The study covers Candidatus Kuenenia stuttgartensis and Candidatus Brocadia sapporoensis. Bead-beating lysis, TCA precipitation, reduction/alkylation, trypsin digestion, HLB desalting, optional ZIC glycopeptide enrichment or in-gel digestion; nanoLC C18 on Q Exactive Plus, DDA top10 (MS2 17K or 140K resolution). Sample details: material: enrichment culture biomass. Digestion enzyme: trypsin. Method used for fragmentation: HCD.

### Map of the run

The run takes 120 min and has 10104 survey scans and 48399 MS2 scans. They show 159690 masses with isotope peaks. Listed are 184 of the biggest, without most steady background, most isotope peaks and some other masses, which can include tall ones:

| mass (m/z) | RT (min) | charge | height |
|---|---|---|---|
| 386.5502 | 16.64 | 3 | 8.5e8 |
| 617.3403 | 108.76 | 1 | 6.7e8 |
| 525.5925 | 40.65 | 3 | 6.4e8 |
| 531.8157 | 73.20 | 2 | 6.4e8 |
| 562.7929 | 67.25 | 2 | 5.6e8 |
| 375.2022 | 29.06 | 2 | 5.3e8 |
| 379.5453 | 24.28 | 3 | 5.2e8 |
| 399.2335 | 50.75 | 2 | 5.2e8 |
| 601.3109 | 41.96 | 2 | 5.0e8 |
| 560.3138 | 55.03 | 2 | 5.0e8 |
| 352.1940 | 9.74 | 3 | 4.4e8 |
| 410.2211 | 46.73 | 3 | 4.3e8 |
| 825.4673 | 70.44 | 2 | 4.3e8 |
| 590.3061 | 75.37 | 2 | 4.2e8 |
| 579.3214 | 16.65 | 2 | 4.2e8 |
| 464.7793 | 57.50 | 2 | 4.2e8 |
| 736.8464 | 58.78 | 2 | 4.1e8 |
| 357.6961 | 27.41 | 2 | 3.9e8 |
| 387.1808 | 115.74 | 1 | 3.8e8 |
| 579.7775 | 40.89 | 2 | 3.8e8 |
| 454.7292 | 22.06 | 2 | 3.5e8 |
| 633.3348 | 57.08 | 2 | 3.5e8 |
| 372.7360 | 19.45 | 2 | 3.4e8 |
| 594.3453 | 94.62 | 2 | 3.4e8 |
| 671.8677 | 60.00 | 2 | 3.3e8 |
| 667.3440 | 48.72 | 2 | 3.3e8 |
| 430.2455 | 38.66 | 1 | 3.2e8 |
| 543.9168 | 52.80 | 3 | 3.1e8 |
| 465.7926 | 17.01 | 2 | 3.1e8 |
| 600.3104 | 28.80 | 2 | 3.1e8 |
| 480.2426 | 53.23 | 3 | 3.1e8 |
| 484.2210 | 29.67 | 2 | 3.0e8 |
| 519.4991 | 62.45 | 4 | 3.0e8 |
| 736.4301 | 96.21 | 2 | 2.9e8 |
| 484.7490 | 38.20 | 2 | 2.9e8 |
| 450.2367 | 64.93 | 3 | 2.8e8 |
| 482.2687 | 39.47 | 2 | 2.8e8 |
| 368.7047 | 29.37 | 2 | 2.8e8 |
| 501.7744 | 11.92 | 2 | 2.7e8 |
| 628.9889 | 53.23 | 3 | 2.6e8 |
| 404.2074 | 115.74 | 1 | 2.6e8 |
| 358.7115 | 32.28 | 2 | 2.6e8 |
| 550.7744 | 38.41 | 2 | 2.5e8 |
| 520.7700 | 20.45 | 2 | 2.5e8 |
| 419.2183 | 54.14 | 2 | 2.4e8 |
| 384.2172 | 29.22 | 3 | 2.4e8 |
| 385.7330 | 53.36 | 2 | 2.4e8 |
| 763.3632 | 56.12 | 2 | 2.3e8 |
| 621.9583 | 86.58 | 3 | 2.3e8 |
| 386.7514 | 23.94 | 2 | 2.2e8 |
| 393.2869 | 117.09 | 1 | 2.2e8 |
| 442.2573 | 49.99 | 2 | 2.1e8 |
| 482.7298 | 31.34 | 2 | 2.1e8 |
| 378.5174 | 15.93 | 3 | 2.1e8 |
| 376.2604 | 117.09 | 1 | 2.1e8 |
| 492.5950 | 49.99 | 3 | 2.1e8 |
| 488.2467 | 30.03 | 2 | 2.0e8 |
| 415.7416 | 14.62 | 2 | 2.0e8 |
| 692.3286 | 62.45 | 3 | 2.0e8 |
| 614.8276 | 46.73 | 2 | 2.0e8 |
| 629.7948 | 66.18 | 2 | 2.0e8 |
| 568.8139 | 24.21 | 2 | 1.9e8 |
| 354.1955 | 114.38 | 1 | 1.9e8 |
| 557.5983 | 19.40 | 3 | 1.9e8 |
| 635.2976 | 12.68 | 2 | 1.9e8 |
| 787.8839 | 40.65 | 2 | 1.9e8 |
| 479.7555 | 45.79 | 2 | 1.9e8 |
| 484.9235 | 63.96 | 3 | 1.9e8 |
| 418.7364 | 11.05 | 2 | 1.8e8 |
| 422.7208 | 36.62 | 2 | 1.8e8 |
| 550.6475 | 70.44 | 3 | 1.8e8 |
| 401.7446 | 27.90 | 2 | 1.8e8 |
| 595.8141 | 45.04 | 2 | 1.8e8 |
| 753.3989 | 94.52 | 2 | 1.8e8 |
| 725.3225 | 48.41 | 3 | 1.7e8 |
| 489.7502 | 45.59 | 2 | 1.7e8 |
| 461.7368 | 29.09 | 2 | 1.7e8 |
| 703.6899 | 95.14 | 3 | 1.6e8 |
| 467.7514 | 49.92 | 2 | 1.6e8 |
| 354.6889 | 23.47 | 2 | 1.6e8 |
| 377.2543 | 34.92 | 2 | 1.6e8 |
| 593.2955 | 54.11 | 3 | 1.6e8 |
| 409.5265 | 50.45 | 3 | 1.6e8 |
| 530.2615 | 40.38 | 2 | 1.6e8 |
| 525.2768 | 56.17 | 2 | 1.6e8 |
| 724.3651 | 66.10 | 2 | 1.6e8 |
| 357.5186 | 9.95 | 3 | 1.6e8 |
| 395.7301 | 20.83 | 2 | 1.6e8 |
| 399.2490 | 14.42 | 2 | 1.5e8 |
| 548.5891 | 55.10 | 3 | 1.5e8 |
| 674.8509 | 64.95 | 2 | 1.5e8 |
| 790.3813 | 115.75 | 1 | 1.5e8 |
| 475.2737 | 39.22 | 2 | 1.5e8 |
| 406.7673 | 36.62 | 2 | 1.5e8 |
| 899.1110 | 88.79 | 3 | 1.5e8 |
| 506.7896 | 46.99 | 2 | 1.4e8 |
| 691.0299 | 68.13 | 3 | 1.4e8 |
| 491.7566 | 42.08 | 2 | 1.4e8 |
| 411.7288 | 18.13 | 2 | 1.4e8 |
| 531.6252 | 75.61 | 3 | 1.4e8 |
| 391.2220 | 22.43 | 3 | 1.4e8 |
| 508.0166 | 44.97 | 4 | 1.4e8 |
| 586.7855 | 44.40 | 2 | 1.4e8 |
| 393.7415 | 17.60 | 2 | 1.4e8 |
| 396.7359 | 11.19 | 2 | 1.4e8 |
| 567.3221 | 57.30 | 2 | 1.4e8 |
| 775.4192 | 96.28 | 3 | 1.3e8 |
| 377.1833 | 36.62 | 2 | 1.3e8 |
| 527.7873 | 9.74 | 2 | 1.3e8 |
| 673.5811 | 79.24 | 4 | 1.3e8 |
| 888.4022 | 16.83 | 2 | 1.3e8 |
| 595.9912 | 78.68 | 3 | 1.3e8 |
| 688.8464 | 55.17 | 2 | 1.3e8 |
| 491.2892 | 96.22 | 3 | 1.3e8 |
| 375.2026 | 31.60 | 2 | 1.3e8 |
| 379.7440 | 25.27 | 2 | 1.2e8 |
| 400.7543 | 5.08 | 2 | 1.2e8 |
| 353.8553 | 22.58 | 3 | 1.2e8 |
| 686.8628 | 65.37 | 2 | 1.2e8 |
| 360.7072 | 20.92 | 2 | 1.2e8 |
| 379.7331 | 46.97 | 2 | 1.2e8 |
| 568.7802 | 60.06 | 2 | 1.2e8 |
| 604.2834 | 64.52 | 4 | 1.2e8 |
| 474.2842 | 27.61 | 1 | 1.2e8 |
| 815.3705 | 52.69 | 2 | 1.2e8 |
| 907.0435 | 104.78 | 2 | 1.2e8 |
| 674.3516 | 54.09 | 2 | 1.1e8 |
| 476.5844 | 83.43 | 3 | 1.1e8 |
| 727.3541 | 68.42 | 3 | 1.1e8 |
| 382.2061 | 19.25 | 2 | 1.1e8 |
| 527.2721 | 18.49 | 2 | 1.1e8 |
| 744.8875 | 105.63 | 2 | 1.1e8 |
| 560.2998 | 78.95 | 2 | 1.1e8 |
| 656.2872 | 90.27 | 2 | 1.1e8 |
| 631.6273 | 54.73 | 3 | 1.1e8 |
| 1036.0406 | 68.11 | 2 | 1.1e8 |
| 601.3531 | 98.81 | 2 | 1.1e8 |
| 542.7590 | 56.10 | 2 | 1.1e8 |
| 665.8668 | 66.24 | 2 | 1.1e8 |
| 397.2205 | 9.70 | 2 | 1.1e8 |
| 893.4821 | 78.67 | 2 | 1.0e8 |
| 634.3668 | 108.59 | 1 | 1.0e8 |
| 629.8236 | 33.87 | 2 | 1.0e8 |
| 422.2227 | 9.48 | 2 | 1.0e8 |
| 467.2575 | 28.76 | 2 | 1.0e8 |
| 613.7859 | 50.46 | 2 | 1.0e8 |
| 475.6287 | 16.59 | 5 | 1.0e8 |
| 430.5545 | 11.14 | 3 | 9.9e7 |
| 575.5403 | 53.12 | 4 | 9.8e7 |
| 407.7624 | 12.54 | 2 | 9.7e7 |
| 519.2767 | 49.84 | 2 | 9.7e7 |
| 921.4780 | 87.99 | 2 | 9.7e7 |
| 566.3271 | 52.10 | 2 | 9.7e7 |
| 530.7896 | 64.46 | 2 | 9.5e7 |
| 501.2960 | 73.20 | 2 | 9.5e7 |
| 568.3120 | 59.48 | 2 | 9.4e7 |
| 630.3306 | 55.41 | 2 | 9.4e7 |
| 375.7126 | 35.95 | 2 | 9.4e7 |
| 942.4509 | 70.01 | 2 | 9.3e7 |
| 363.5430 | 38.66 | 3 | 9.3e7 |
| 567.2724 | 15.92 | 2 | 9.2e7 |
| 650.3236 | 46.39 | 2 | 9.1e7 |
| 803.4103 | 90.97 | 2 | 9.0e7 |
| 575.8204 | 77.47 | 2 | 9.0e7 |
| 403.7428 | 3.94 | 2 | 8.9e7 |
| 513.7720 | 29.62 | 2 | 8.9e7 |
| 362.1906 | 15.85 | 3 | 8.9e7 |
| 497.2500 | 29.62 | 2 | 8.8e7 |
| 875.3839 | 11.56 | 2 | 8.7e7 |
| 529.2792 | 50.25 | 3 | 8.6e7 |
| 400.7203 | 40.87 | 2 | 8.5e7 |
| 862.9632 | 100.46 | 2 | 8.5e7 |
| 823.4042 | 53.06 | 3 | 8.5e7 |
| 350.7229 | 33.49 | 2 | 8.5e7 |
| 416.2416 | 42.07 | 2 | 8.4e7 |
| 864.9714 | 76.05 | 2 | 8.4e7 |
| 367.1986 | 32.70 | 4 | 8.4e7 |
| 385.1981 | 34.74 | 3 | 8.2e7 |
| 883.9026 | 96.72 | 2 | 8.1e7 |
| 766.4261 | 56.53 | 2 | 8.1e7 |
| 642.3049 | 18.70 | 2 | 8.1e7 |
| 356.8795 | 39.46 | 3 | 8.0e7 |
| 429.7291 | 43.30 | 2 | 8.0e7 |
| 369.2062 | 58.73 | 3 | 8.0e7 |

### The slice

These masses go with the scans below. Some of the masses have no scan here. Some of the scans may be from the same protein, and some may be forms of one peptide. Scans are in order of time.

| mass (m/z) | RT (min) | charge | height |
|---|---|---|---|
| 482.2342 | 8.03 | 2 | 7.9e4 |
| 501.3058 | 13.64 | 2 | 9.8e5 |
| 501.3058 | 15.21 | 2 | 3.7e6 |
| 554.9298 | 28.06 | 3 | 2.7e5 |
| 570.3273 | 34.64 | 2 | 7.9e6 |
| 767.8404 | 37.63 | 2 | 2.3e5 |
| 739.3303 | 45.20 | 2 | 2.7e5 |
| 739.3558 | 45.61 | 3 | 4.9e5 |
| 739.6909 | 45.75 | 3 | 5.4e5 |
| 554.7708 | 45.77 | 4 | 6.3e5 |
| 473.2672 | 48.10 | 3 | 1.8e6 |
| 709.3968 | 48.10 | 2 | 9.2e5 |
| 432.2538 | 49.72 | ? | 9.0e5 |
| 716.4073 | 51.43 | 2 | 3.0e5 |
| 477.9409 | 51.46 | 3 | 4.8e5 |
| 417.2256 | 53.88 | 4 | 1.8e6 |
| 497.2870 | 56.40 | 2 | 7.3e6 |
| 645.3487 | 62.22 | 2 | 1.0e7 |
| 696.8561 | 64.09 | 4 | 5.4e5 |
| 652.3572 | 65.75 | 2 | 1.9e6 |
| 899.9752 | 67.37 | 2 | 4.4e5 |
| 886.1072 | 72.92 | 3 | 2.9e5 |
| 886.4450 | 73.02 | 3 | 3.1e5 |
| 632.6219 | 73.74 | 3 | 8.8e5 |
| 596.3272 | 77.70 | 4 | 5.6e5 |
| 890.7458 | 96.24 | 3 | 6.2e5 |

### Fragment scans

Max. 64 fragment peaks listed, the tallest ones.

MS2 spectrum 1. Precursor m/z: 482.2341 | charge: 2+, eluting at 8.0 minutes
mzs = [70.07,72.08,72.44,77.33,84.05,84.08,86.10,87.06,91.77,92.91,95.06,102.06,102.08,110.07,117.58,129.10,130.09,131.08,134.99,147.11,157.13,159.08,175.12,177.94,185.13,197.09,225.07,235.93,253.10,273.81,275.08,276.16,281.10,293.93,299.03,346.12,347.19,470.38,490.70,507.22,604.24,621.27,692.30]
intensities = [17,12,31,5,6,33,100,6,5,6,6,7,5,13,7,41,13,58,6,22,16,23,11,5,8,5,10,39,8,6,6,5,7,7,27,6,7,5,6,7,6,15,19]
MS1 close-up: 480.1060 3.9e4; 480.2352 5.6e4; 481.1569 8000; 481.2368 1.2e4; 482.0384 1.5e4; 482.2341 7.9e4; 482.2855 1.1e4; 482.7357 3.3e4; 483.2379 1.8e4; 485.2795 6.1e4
What it could be:
  SALANC(cam)AEK (confidence 99%)
Labelled peaks:
147.11  y1
276.16  y2
347.19  y3
507.22  y4
621.27  y5
692.30  y6
159.08  b2
129.10  y1-H2O
130.09  y1-NH3
604.24  y5-NH3
131.08  a2
157.13  internal AL-CO
185.13  internal AL
275.08  internal NC(cam)
346.12  internal ANC(cam)
84.05  immonium E-H2O
84.08  immonium K-NH3
86.10  immonium L/I
87.06  immonium N
102.06  immonium E

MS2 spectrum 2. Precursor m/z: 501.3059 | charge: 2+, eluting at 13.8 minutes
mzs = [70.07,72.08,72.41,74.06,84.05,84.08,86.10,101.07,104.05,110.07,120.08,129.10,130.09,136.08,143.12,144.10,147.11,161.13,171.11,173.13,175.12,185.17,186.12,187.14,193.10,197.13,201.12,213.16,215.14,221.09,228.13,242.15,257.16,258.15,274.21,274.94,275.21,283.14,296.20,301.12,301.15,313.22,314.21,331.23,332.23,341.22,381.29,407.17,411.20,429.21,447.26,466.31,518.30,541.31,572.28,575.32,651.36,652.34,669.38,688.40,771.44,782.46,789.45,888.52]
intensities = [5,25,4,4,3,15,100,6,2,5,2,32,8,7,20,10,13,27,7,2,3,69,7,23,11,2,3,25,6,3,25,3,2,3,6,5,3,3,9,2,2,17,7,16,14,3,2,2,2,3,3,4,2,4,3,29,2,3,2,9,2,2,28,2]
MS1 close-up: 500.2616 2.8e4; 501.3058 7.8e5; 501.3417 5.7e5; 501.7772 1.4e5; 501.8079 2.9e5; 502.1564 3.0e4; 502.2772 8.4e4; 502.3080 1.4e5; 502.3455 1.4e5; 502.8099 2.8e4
What it could be:
  LVTIGAN(deam)GKK (confidence 99%)
Labelled peaks:
147.11  y1
275.21  y2
332.23  y3
447.26  y4
518.30  y5
575.32  y6
688.40  y7
789.45  y8
888.52  y9
213.16  b2
314.21  b3
129.10  y1-H2O
130.09  y1-NH3
771.44  y8-H2O
296.20  b3-H2O
466.31  b5-H2O
185.17  a2
143.12  internal IG-CO
171.11  internal IG
173.13  internal VT-CO
186.12  internal GK
187.14  internal TI-CO
197.13  internal TI-H2O
201.12  internal VT
215.14  internal TI
242.15  internal IGA
301.12  internal GAN(deam)G
301.15  internal N(deam)GK
72.08  immonium V
74.06  immonium T
84.08  immonium K-NH3
86.10  immonium L/I

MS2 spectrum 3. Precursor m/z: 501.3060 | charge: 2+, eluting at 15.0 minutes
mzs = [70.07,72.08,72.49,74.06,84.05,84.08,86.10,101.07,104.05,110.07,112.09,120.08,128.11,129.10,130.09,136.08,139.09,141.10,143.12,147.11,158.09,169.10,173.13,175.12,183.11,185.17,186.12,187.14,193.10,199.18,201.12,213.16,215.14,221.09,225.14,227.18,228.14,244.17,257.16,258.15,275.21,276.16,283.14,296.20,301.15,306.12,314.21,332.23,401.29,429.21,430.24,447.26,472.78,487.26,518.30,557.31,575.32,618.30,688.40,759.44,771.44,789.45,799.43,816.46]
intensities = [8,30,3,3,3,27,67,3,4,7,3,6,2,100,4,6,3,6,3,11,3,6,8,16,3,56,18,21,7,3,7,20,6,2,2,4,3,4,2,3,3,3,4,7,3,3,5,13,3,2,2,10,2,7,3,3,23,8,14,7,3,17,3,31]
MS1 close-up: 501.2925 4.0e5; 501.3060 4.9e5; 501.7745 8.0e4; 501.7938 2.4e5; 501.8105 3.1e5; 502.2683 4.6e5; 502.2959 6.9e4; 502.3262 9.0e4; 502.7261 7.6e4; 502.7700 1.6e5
The same precursor as scan 2. The peaks in common include scan 2's y1, y2, y3, y4, y5, y6, y7 and y8.
What it could be:
  LVTIGAN(deam)GKK (confidence 99%)
Labelled peaks:
147.11  y1
275.21  y2
332.23  y3
447.26  y4
518.30  y5
575.32  y6
688.40  y7
789.45  y8
213.16  b2
314.21  b3
129.10  y1-H2O
130.09  y1-NH3
771.44  y8-H2O
296.20  b3-H2O
185.17  a2
173.13  internal VT-CO
183.11  internal VT-H2O
186.12  internal GK
187.14  internal TI-CO
201.12  internal VT
215.14  internal TI
301.15  internal N(deam)GK
72.08  immonium V
74.06  immonium T
84.08  immonium K-NH3
86.10  immonium L/I

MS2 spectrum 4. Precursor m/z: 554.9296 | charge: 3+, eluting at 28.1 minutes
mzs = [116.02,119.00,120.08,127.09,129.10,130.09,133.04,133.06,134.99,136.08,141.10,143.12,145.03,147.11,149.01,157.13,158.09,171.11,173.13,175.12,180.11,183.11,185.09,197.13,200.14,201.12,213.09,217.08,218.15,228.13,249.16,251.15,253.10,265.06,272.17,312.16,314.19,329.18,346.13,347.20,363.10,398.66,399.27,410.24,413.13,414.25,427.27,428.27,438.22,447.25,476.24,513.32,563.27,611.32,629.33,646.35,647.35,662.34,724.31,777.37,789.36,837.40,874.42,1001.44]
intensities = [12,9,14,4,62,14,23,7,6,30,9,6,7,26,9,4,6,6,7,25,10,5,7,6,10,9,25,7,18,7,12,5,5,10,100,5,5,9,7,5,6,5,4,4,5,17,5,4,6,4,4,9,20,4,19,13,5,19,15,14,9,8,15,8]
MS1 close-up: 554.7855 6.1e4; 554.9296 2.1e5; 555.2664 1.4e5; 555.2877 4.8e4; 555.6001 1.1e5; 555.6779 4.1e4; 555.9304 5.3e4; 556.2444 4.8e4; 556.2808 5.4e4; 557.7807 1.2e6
What it could be:
  KANLSDC(cam)PDVSEEAK (confidence 99%)
Labelled peaks:
147.11  y1
218.15  y2
347.20  y3
476.24  y4
563.27  y5
662.34  y6
777.37  y7
874.42  y8
200.14  b2
314.19  b3
427.27  b4
629.33  b6
789.36  b7
1001.44  b9
129.10  y1-H2O
130.09  y1-NH3
201.12  y2-NH3
329.18  y3-H2O
183.11  b2-NH3
410.24  b4-NH3
611.32  b6-H2O
399.27  a4
312.16  internal PDV
346.13  internal SEE
363.10  internal SDC(cam)
133.04  immonium C(cam)

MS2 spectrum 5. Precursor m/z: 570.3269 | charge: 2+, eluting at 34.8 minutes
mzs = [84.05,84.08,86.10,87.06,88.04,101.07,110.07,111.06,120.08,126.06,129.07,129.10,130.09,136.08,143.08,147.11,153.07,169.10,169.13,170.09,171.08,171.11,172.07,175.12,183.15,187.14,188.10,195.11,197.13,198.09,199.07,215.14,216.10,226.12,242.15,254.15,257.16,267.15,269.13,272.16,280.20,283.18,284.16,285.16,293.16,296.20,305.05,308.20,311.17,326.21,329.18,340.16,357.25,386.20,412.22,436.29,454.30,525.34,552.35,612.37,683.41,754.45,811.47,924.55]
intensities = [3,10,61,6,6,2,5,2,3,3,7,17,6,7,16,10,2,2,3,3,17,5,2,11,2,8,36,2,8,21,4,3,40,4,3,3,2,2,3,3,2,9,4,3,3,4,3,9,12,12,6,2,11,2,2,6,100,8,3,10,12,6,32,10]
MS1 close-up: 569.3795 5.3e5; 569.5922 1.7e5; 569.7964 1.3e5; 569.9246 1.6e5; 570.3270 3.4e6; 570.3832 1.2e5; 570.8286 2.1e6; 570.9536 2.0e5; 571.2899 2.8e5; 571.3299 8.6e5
What it could be:
  NTLGAASAPPIK (confidence 99%)
Labelled peaks:
147.11  y1
357.25  y3
454.30  y4
525.34  y5
612.37  y6
683.41  y7
754.45  y8
811.47  y9
924.55  y10
216.10  b2
329.18  b3
386.20  b4
129.10  y1-H2O
130.09  y1-NH3
436.29  y4-H2O
198.09  b2-H2O
199.07  b2-NH3
311.17  b3-H2O
87.06  a1
188.10  a2
101.07  internal GA-CO
129.07  internal GA
143.08  internal AA
169.10  internal AP
171.11  internal LG
187.14  internal TL-CO
195.11  internal PP
197.13  internal TL-H2O
215.14  internal TL
242.15  internal LGA
254.15  internal TLG-H2O
272.16  internal TLG
308.20  internal PPI
84.08  immonium K-NH3
86.10  immonium L/I

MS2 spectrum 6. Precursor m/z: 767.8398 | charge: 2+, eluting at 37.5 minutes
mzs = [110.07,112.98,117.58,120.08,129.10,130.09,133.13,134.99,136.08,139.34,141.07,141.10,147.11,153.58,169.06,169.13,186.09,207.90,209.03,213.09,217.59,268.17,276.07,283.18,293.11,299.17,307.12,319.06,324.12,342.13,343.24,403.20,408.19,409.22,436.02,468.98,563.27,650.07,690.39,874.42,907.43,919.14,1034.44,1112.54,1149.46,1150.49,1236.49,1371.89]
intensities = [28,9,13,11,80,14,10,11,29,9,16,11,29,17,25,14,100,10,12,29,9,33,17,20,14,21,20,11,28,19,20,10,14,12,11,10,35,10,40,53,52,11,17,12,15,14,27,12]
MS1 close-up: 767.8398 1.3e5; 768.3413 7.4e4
Against scan 4, this peptide measures about 128.10 Da lighter. The peaks in common include scan 4's y1, y5 and y8. Moved by the same mass: that scan's b3 to 186.09 (b2 here), b4 to 299.17 (b3 here).
What it could be:
  ANLSDC(cam)PDVSEEAK (confidence 99%)
Labelled peaks:
147.11  y1
563.27  y5
874.42  y8
1034.44  y9
1149.46  y10
1236.49  y11
186.09  b2
299.17  b3
129.10  y1-H2O
130.09  y1-NH3
169.06  b2-NH3

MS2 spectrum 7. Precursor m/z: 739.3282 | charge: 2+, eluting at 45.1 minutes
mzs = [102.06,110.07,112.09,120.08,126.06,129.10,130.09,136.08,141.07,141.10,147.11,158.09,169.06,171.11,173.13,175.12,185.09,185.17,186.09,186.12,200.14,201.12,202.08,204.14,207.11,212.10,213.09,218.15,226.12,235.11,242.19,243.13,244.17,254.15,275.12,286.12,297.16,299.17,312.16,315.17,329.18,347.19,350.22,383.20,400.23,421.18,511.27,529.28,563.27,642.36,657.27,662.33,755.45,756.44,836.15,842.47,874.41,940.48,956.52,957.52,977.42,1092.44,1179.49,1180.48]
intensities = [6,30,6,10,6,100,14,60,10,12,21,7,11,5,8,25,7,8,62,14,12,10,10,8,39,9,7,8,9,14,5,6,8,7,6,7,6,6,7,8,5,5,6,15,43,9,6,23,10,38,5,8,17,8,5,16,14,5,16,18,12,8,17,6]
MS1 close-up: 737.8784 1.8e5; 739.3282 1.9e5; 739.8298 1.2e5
Against scan 6, the neutral mass is about 57.02 Da lighter. The peaks in common include that scan's b2, b3, y1, y5 and y8. Moved by the same mass: that scan's y9 to 977.42, y10 to 1092.44.
What it could be:
  ANLSDCPDVSEEAK (confidence 99%)
Labelled peaks:
147.11  y1
218.15  y2
347.19  y3
563.27  y5
662.33  y6
874.41  y8
977.42  y9
1092.44  y10
1179.49  y11
186.09  b2
299.17  b3
129.10  y1-H2O
130.09  y1-NH3
200.14  y2-H2O
201.12  y2-NH3
329.18  y3-H2O
169.06  b2-NH3
158.09  a2
297.16  internal NLS-H2O
312.16  internal PDV
315.17  internal NLS
657.27  internal PDVSEE
102.06  immonium E

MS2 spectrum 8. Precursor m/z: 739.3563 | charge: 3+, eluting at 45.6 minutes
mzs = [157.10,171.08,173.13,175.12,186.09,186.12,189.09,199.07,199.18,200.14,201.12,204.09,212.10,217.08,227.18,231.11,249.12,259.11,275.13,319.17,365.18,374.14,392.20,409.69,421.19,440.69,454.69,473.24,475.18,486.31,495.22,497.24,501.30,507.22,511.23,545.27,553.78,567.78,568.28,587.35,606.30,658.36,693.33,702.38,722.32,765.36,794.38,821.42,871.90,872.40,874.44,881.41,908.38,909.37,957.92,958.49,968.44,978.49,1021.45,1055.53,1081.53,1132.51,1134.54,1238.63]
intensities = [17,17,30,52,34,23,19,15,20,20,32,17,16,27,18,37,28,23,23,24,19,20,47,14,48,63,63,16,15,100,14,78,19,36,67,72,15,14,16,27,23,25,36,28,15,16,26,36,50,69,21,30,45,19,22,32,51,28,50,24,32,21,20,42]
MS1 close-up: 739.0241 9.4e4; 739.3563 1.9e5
What it could be:
  ISEGSHHC(cam)IILSSTSVDNMK picked at isotope +1 (confidence 99%)
Labelled peaks:
392.20  y3
507.22  y4
606.30  y5
693.33  y6
794.38  y7
881.41  y8
968.44  y9
1081.53  y10
201.12  b2
908.38  b8
454.69  b8^2+
1021.45  b9
511.23  b9^2+
1134.54  b10
567.78  b10^2+
173.13  a2
568.28  b10^2+ isotope

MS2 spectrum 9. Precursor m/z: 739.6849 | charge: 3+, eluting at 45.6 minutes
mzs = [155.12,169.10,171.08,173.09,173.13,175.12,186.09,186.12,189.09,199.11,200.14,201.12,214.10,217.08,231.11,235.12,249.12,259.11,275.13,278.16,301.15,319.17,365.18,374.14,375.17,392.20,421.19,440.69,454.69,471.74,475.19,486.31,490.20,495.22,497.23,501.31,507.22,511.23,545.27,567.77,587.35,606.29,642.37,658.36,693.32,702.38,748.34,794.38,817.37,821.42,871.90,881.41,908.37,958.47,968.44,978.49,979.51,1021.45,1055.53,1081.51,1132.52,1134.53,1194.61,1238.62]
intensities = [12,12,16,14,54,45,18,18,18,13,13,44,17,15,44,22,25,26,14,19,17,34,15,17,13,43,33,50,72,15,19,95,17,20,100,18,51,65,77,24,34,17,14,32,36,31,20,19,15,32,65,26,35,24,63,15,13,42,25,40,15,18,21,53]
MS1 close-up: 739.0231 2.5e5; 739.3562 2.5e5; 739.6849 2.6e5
What it could be:
  ISEGSHHC(cam)IILSSTSVDNMK picked at isotope +2 (confidence 90%)
Labelled peaks:
278.16  y2
392.20  y3
507.22  y4
606.29  y5
693.32  y6
794.38  y7
881.41  y8
968.44  y9
1081.51  y10
1194.61  y11
201.12  b2
748.34  b7
908.37  b8
454.69  b8^2+
1021.45  b9
511.23  b9^2+
1134.53  b10
567.77  b10^2+
375.17  y3-NH3
490.20  y4-NH3
173.13  a2

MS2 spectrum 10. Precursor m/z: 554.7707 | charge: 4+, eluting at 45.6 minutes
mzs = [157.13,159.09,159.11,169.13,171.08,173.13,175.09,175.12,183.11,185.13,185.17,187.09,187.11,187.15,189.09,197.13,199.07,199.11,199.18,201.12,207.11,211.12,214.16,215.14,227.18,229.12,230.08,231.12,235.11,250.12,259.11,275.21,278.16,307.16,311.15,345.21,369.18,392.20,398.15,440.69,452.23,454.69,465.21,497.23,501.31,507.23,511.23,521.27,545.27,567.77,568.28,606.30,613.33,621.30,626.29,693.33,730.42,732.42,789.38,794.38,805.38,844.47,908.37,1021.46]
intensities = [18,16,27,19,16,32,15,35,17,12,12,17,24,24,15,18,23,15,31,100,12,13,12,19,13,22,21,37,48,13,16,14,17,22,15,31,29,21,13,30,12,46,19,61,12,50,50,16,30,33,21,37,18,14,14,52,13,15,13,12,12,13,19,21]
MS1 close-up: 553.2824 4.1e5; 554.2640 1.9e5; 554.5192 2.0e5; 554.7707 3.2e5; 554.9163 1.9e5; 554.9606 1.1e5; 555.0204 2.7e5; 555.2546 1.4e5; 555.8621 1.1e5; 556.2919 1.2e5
What it could be:
  ISEGSHHC(cam)IILSSTSVDNMK picked at isotope +1 (confidence 99%)
Labelled peaks:
278.16  y2
392.20  y3
507.23  y4
606.30  y5
693.33  y6
794.38  y7
201.12  b2
250.12  b7^3+
908.37  b8
454.69  b8^2+
1021.46  b9
511.23  b9^2+
567.77  b10^2+
805.38  b15^2+
183.11  b2-H2O
369.18  b4-H2O
173.13  a2

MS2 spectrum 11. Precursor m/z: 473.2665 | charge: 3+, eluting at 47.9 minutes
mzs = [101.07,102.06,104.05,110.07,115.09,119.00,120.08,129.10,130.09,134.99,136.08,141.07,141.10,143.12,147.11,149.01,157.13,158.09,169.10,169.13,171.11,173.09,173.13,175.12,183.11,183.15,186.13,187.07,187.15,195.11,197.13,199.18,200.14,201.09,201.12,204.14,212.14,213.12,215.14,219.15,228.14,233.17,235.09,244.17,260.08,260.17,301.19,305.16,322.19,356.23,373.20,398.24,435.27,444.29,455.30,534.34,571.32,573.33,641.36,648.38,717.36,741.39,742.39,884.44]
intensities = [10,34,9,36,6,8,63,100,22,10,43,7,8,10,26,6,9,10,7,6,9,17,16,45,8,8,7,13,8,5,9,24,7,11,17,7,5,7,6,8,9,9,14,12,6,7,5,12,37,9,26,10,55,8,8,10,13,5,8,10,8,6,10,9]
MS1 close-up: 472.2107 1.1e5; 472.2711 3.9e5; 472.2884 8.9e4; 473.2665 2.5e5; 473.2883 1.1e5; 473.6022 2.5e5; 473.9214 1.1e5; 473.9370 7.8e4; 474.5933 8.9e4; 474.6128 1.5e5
What it could be:
  KVQVGEENVLFR (confidence 99%)
Labelled peaks:
175.12  y1
322.19  y2
435.27  y3
534.34  y4
648.38  y5
356.23  b3
455.30  b4
641.36  b6
884.44  b8
158.09  y1-NH3
305.16  y2-NH3
219.15  b4-H2O^2+
101.07  immonium Q
102.06  immonium E
120.08  immonium F

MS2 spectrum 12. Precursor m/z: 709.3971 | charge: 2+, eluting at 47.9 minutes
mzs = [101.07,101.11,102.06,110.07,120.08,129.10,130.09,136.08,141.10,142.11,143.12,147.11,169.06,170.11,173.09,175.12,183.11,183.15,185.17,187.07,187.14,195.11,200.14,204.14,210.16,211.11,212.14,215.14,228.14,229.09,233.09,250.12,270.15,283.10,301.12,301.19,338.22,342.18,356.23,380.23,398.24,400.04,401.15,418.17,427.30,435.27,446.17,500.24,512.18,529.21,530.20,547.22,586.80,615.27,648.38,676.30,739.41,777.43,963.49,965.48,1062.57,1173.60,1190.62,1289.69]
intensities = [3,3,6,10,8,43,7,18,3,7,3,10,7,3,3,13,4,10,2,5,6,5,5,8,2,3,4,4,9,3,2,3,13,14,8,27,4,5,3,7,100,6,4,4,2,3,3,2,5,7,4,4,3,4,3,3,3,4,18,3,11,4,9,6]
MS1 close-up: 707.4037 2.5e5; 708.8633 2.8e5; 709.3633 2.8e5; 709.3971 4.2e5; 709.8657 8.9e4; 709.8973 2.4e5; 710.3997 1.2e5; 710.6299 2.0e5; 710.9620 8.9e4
Same neutral mass as scan 11, at another charge and at about the same time. The peaks in common include scan 11's b3, y1, y3 and y5.
What it could be:
  KVQVGEENVLFR (confidence 99%)
Labelled peaks:
175.12  y1
435.27  y3
648.38  y5
777.43  y6
963.49  y8
1062.57  y9
1190.62  y10
1289.69  y11
356.23  b3
1173.60  y10-NH3
210.16  b2-H2O
338.22  b3-H2O
101.11  a1
101.07  immonium Q
102.06  immonium E
120.08  immonium F
Further peaks fit a co-eluting peptide: EGNYTINNIPPGK (2+, m/z 708.86): y1 147.11, b2 187.07, y2 204.14, b3 301.12, y3 301.19, y4 398.24, y7 739.41

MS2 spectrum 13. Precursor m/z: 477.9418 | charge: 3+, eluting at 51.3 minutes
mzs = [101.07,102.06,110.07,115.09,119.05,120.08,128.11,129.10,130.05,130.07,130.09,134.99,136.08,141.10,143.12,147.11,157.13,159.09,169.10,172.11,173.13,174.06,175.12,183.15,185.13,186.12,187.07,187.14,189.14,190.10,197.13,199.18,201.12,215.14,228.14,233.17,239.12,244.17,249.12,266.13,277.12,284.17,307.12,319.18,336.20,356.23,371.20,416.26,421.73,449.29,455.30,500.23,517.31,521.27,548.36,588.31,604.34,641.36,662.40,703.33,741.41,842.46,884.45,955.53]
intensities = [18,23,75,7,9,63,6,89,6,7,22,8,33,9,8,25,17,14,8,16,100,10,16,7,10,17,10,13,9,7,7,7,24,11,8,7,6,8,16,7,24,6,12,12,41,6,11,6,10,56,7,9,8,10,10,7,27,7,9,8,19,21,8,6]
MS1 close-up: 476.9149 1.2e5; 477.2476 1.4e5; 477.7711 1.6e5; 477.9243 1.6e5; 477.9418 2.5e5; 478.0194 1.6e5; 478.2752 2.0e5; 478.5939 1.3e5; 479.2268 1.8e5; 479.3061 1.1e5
Against scan 12, the neutral mass is about 14.02 Da heavier. Recurring here: scan 12's b3. Shifted by that mass: that scan's y3 to 449.29, y5 to 662.40.
What it could be:
  KVQVGEENVLFR(me) (confidence 90%)
Labelled peaks:
189.14  y1
336.20  y2
449.29  y3
548.36  y4
662.40  y5
356.23  b3
455.30  b4
641.36  b6
884.45  b8
172.11  y1-NH3
319.18  y2-NH3
101.07  immonium Q
102.06  immonium E
120.08  immonium F

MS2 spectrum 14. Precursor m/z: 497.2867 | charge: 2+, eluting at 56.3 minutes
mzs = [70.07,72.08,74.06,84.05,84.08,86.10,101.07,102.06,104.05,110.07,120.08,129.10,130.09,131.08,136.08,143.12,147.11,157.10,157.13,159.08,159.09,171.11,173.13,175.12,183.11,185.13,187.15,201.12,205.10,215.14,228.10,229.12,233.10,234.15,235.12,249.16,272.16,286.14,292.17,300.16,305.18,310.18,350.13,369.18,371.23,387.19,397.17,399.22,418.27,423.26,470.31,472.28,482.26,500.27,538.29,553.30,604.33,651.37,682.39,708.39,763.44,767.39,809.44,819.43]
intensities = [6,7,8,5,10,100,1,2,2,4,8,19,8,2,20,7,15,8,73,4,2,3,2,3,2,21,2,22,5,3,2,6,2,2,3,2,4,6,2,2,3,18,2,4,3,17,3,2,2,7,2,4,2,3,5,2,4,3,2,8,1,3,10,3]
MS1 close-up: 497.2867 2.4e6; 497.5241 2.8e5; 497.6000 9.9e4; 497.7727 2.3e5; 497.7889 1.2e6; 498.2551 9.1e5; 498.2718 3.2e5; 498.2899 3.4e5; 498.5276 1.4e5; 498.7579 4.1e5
What it could be:
  ALTGLDIYK (confidence 99%)
Labelled peaks:
147.11  y1
310.18  y2
423.26  y3
538.29  y4
651.37  y5
708.39  y6
809.44  y7
185.13  b2
129.10  y1-H2O
130.09  y1-NH3
292.17  y2-H2O
553.30  b6-H2O
157.13  a2
131.08  internal TG-CO
143.12  internal GL-CO
159.08  internal TG
171.11  internal GL
187.15  internal LT-CO
201.12  internal LD-CO
215.14  internal LT
229.12  internal LD
272.16  internal LTG
286.14  internal GLD
387.19  internal TGLD
399.22  internal GLDI
74.06  immonium T
84.08  immonium K-NH3
86.10  immonium L/I
136.08  immonium Y

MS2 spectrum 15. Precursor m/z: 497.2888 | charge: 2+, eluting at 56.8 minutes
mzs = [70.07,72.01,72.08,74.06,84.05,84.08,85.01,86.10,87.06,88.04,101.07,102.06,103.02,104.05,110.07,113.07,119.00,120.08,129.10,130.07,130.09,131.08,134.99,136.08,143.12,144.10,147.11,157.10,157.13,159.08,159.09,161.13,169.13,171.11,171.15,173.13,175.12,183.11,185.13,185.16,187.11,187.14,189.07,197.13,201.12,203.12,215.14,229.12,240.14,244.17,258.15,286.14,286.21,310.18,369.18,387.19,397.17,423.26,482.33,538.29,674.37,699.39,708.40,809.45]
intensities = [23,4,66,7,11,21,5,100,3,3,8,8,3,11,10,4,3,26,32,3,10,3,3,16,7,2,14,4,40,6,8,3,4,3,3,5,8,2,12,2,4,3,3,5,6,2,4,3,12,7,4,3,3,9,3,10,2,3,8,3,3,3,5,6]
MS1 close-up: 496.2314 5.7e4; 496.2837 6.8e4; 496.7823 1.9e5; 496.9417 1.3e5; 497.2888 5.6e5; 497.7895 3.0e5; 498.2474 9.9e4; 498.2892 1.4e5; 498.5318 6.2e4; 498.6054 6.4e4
Same precursor as scan 14 and at about the same time. Recurring here: that scan's b2, y1, y2, y3, y4, y6 and y7.
What it could be:
  ALTGLDIYK (confidence 99%)
Labelled peaks:
147.11  y1
310.18  y2
423.26  y3
538.29  y4
708.40  y6
809.45  y7
185.13  b2
129.10  y1-H2O
130.09  y1-NH3
157.13  a2
286.14  internal GLD
387.19  internal TGLD
74.06  immonium T
84.08  immonium K-NH3
86.10  immonium L/I
88.04  immonium D
136.08  immonium Y

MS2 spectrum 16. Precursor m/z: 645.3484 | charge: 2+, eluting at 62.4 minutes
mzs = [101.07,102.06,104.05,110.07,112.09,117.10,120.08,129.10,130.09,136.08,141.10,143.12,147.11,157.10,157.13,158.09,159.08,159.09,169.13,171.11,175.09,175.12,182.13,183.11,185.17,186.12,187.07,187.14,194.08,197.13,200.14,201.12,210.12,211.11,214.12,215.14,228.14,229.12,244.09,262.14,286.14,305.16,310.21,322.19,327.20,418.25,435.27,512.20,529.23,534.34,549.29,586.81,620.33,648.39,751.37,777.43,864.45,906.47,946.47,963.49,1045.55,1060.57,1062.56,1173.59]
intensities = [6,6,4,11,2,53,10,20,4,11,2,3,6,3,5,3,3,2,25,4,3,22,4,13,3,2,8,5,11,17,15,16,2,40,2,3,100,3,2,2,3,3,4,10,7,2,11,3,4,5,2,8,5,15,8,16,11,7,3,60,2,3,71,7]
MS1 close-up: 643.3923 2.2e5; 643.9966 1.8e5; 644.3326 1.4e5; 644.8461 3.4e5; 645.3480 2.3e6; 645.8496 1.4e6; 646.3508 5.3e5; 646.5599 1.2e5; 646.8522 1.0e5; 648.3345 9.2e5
Against scan 11, the neutral mass is about 128.10 Da lighter. Shared peaks include that scan's y1, y2, y3, y4 and y5. Shifted by that mass: scan 11's b3 to 228.14 (b2 here), b4 to 327.20 (b3 here).
What it could be:
  VQVGEENVLFR (confidence 99%)
Labelled peaks:
175.12  y1
322.19  y2
435.27  y3
534.34  y4
648.39  y5
777.43  y6
906.47  y7
963.49  y8
1062.56  y9
228.14  b2
327.20  b3
158.09  y1-NH3
305.16  y2-NH3
418.25  y3-NH3
946.47  y8-NH3
1173.59  y10-NH3
586.81  y10-H2O^2+
210.12  b2-H2O
211.11  b2-NH3
200.14  a2
129.10  internal VG-CO
157.10  internal VG
159.08  internal GE-CO
186.12  internal NV-CO
187.07  internal GE
214.12  internal NV
244.09  internal EN
286.14  internal VGE
101.07  immonium Q
102.06  immonium E
112.09  immonium R-NH3
120.08  immonium F

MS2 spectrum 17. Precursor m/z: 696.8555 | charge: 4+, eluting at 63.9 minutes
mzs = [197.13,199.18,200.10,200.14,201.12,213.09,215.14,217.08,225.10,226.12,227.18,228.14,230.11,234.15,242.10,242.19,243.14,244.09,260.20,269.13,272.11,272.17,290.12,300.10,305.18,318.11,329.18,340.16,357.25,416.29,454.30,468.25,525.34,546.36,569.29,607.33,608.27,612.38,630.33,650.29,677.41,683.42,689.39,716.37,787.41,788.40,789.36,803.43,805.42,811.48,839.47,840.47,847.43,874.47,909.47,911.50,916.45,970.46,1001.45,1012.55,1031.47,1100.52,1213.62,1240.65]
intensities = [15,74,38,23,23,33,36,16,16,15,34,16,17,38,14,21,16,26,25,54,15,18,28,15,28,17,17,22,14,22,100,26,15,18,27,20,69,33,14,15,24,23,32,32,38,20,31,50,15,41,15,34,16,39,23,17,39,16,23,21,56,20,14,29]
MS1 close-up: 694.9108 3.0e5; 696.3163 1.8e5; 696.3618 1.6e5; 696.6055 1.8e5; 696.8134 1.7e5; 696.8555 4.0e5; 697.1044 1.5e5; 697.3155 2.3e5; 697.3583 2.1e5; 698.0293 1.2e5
What it could be:
  KANLSDC(cam)PDVSEEAKNTLGAASAPPIK picked at isotope +1 (confidence 80%)
  KANLSDC(cam)PDVSEEAKN(deam)TLGAASAPPIK (confidence 5%)
Labelled peaks, taking the likeliest candidate:
260.20  y2
357.25  y3
454.30  y4
525.34  y5
612.38  y6
683.42  y7
811.48  y9
200.14  b2
789.36  b7
1001.45  b9
1100.52  b10
242.19  y2-H2O
650.29  b12-NH3^2+

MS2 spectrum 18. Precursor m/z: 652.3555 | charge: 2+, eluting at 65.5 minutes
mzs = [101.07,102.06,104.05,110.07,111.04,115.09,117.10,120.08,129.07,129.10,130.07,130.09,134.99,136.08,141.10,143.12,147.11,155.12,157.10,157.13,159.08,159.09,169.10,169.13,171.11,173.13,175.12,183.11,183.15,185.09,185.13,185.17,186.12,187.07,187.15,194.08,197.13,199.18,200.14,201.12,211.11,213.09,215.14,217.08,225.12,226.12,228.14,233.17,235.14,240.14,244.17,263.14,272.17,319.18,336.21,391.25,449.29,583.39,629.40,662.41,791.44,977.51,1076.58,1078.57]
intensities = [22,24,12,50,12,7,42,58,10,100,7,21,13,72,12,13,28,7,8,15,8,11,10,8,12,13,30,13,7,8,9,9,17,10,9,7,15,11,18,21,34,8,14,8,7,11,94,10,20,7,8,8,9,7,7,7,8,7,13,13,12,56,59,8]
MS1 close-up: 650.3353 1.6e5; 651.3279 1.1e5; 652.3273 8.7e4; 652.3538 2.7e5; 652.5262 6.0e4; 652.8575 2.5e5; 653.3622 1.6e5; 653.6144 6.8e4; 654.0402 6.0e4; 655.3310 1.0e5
What it could be:
  VQVGEENVLFR(me) (confidence 40%)
  other (confidence 60%)
Labelled peaks:
336.21  y2
449.29  y3
791.44  y6
977.51  y8
1076.58  y9
228.14  b2
319.18  y2-NH3
211.11  b2-NH3
200.14  a2
101.07  immonium Q
102.06  immonium E
120.08  immonium F

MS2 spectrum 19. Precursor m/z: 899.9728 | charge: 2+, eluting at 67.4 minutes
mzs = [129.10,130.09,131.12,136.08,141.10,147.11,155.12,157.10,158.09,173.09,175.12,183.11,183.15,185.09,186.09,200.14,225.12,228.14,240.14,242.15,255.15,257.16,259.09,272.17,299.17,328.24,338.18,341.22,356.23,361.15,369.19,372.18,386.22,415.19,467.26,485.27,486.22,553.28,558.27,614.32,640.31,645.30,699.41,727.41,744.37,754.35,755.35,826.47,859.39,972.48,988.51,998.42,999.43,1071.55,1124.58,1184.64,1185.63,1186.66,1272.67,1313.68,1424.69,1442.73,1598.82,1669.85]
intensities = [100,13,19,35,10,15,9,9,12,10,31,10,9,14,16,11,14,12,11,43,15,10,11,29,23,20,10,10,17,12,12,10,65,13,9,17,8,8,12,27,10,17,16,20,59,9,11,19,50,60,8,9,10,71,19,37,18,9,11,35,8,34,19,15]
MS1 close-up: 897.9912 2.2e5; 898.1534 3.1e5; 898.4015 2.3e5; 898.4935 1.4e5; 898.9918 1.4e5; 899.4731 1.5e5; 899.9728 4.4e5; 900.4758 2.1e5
What it could be:
  KAGVEEIVLDVSGDNPR picked at isotope +1 (confidence 99%)
Labelled peaks:
175.12  y1
272.17  y2
386.22  y3
558.27  y5
645.30  y6
744.37  y7
859.39  y8
972.48  y9
1071.55  y10
1184.64  y11
1313.68  y12
1442.73  y13
1598.82  y15
1669.85  y16
200.14  b2
257.16  b3
356.23  b4
485.27  b5
614.32  b6
727.41  b7
826.47  b8
158.09  y1-NH3
255.15  y2-NH3
369.19  y3-NH3
183.11  b2-NH3
240.14  b3-NH3
467.26  b5-H2O
328.24  a4
699.41  a7
129.10  internal GV-CO
157.10  internal GV
228.14  internal AGV
259.09  internal EE
372.18  internal EEI
415.19  internal GVEE

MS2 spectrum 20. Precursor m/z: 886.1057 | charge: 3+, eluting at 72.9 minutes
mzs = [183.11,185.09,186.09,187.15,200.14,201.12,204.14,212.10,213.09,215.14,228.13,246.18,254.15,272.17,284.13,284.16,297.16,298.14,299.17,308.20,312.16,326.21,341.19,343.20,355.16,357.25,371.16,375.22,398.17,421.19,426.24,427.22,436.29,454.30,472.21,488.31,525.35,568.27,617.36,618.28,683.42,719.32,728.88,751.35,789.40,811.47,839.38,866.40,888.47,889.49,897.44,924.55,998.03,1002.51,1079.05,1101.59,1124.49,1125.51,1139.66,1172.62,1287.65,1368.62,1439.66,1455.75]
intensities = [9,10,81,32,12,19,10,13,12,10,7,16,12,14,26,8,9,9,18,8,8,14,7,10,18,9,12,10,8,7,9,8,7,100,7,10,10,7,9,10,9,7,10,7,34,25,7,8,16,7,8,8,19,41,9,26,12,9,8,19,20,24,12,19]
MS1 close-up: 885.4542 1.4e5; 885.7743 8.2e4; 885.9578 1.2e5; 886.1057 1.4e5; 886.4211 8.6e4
What it could be:
  ANLSDC(cam)PDVSEEAKNTLGAASAPPIK picked at isotope +1 (confidence 90%)
Labelled peaks:
357.25  y3
454.30  y4
525.35  y5
683.42  y7
811.47  y9
924.55  y10
1139.66  y12
998.03  y20^2+
186.09  b2
299.17  b3
866.40  b16^2+
436.29  y4-H2O
308.20  internal PPI
312.16  internal PDV
343.20  internal TLGA

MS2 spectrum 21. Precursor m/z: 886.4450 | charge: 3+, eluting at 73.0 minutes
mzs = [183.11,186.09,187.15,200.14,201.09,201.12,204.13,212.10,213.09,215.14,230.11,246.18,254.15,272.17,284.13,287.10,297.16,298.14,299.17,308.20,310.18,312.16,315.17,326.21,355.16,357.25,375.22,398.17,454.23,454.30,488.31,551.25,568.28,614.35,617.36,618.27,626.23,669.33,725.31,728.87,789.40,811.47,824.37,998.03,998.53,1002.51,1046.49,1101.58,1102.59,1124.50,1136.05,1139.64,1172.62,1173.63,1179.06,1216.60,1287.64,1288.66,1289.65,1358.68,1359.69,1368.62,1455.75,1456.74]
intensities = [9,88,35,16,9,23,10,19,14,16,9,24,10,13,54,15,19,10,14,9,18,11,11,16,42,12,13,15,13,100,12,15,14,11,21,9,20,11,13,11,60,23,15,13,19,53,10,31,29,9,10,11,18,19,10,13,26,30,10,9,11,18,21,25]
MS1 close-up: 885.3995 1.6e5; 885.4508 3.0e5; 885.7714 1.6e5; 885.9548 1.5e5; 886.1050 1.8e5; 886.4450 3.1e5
What it could be:
  ANLSDC(cam)PDVSEEAKNTLGAASAPPIK picked at isotope +2 (confidence 90%)
Labelled peaks:
357.25  y3
454.30  y4
811.47  y9
1139.64  y12
998.03  y20^2+
1179.06  y23^2+
186.09  b2
299.17  b3
212.10  internal AAS-H2O
230.11  internal AAS
297.16  internal NLS-H2O
308.20  internal PPI
312.16  internal PDV
315.17  internal NLS
998.53  y20^2+ isotope

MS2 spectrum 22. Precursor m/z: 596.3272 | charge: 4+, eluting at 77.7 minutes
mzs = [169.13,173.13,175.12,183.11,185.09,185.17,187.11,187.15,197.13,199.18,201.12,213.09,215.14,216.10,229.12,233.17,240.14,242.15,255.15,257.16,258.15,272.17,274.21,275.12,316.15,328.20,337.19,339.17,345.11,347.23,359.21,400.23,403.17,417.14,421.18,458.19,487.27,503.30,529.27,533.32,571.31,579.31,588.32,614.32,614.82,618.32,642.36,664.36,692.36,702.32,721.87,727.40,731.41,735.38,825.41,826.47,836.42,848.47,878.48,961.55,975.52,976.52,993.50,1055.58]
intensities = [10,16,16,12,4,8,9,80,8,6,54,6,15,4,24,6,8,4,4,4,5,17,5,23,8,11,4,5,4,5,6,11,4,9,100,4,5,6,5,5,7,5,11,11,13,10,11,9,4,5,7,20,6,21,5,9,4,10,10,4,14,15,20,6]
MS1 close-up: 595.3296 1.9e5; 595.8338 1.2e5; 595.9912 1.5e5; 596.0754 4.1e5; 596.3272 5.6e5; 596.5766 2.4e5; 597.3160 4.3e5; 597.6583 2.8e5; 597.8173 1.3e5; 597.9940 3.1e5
What it could be:
  KAGVEEIVLDVSGDNPRDVLQK picked at isotope +1 (confidence 90%)
Labelled peaks:
571.31  y10^2+
614.82  y11^2+
664.36  y12^2+
721.87  y13^2+
257.16  b3
614.32  b6
727.40  b7
826.47  b8
258.15  y2-NH3
183.11  b2-NH3
240.14  b3-NH3

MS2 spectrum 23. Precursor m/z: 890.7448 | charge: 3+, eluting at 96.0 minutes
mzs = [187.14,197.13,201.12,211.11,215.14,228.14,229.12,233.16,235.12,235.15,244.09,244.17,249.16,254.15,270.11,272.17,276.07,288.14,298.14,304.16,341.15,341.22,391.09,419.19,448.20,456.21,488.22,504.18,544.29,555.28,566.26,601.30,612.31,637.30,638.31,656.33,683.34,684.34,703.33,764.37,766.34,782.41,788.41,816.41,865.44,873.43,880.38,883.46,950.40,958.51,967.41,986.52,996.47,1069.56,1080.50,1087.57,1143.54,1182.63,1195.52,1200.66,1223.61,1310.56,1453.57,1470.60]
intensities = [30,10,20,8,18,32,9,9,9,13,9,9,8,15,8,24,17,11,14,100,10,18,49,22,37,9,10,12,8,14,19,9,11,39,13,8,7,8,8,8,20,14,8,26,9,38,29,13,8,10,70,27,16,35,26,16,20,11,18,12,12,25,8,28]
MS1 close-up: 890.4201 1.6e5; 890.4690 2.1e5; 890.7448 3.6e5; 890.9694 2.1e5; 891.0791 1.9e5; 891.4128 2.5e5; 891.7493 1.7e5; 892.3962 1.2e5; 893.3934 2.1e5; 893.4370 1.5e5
What it could be:
  FYHPTGIGITIC(cam)DDLSNEAFDER (confidence 99%)
Labelled peaks:
304.16  y2
419.19  y3
566.26  y4
637.30  y5
766.34  y6
880.38  y7
967.41  y8
1080.50  y9
1195.52  y10
1310.56  y11
1470.60  y12
448.20  b3
703.33  b6
816.41  b7
873.43  b8
986.52  b9
1087.57  b10
544.29  b10^2+
1200.66  b11
950.40  y8-NH3
1453.57  y12-NH3
1069.56  b10-H2O
1182.63  b11-H2O
788.41  a7
187.14  internal IT-CO
197.13  internal IT-H2O
201.12  internal LS
215.14  internal IT
228.14  internal GIG
229.12  internal DL
235.12  internal HP
244.09  internal NE
276.07  internal C(cam)D
341.22  internal GIGI
391.09  internal C(cam)DD
504.18  internal IC(cam)DD

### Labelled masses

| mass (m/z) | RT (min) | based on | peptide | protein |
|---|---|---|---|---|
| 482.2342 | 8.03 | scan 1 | SALANC(cam)AEK | Corrinoid/iron-sulfur protein large subunit (A0A2C9CDH8) |
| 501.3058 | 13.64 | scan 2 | LVTIGAN(deam)GKK | Corrinoid/iron-sulfur protein large subunit (A0A2C9CDH8) |
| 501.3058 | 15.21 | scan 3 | LVTIGAN(deam)GKK | Corrinoid/iron-sulfur protein large subunit (A0A2C9CDH8) |
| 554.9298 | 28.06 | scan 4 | KANLSDC(cam)PDVSEEAK | Corrinoid/iron-sulfur protein large subunit (A0A2C9CDH8) |
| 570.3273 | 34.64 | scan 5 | NTLGAASAPPIK | Corrinoid/iron-sulfur protein large subunit (A0A2C9CDH8) |
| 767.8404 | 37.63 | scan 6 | ANLSDC(cam)PDVSEEAK | Corrinoid/iron-sulfur protein large subunit (A0A2C9CDH8) |
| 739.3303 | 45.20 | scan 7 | ANLSDCPDVSEEAK | Corrinoid/iron-sulfur protein large subunit (A0A2C9CDH8) |
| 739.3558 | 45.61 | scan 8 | ISEGSHHC(cam)IILSSTSVDNMK picked at isotope +1 | Corrinoid/iron-sulfur protein large subunit (A0A2C9CDH8) |
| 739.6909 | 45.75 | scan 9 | ISEGSHHC(cam)IILSSTSVDNMK picked at isotope +2 | Corrinoid/iron-sulfur protein large subunit (A0A2C9CDH8) |
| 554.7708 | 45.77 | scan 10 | ISEGSHHC(cam)IILSSTSVDNMK picked at isotope +1 | Corrinoid/iron-sulfur protein large subunit (A0A2C9CDH8) |
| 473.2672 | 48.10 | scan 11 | KVQVGEENVLFR | Corrinoid/iron-sulfur protein large subunit (A0A2C9CDH8) |
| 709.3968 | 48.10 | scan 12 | KVQVGEENVLFR | Corrinoid/iron-sulfur protein large subunit (A0A2C9CDH8) |
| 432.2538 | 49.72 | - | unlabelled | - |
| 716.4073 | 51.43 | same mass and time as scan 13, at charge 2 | KVQVGEENVLFR(me) | Corrinoid/iron-sulfur protein large subunit (A0A2C9CDH8) |
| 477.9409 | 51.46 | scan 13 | KVQVGEENVLFR(me) | Corrinoid/iron-sulfur protein large subunit (A0A2C9CDH8) |
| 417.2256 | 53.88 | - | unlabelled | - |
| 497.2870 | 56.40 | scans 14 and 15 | ALTGLDIYK | Corrinoid/iron-sulfur protein large subunit (A0A2C9CDH8) |
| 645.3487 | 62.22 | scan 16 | VQVGEENVLFR | Corrinoid/iron-sulfur protein large subunit (A0A2C9CDH8) |
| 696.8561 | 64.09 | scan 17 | KANLSDC(cam)PDVSEEAKNTLGAASAPPIK picked at isotope +1 (uncertain) | Corrinoid/iron-sulfur protein large subunit (A0A2C9CDH8) |
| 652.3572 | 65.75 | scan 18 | VQVGEENVLFR(me) (only a guess) | Corrinoid/iron-sulfur protein large subunit (A0A2C9CDH8), if the peptide is right |
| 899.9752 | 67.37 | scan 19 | KAGVEEIVLDVSGDNPR picked at isotope +1 | Corrinoid/iron-sulfur protein large subunit (A0A2C9CDH8) |
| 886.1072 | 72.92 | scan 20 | ANLSDC(cam)PDVSEEAKNTLGAASAPPIK picked at isotope +1 | Corrinoid/iron-sulfur protein large subunit (A0A2C9CDH8) |
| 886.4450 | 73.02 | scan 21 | ANLSDC(cam)PDVSEEAKNTLGAASAPPIK picked at isotope +2 | Corrinoid/iron-sulfur protein large subunit (A0A2C9CDH8) |
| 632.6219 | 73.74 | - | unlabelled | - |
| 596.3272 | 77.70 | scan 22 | KAGVEEIVLDVSGDNPRDVLQK picked at isotope +1 | Corrinoid/iron-sulfur protein large subunit (A0A2C9CDH8) |
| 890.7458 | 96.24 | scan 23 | FYHPTGIGITIC(cam)DDLSNEAFDER | Corrinoid/iron-sulfur protein large subunit (A0A2C9CDH8) |

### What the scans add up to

- Scans 1, 2, 3, 4, 5, 6, 7, 8, 9, 10, 11, 12, 13, 14, 15, 16, 17, 19, 20, 21, 22 and 23: 14 peptides of Corrinoid/iron-sulfur protein large subunit (acsC_1, A0A2C9CDH8, Kuenenia stuttgartiensis). These scans cover residues 2-10, 36-83, 88-110, 150-178 and 223-244 of its 446 residues. Scan 18 may belong here too.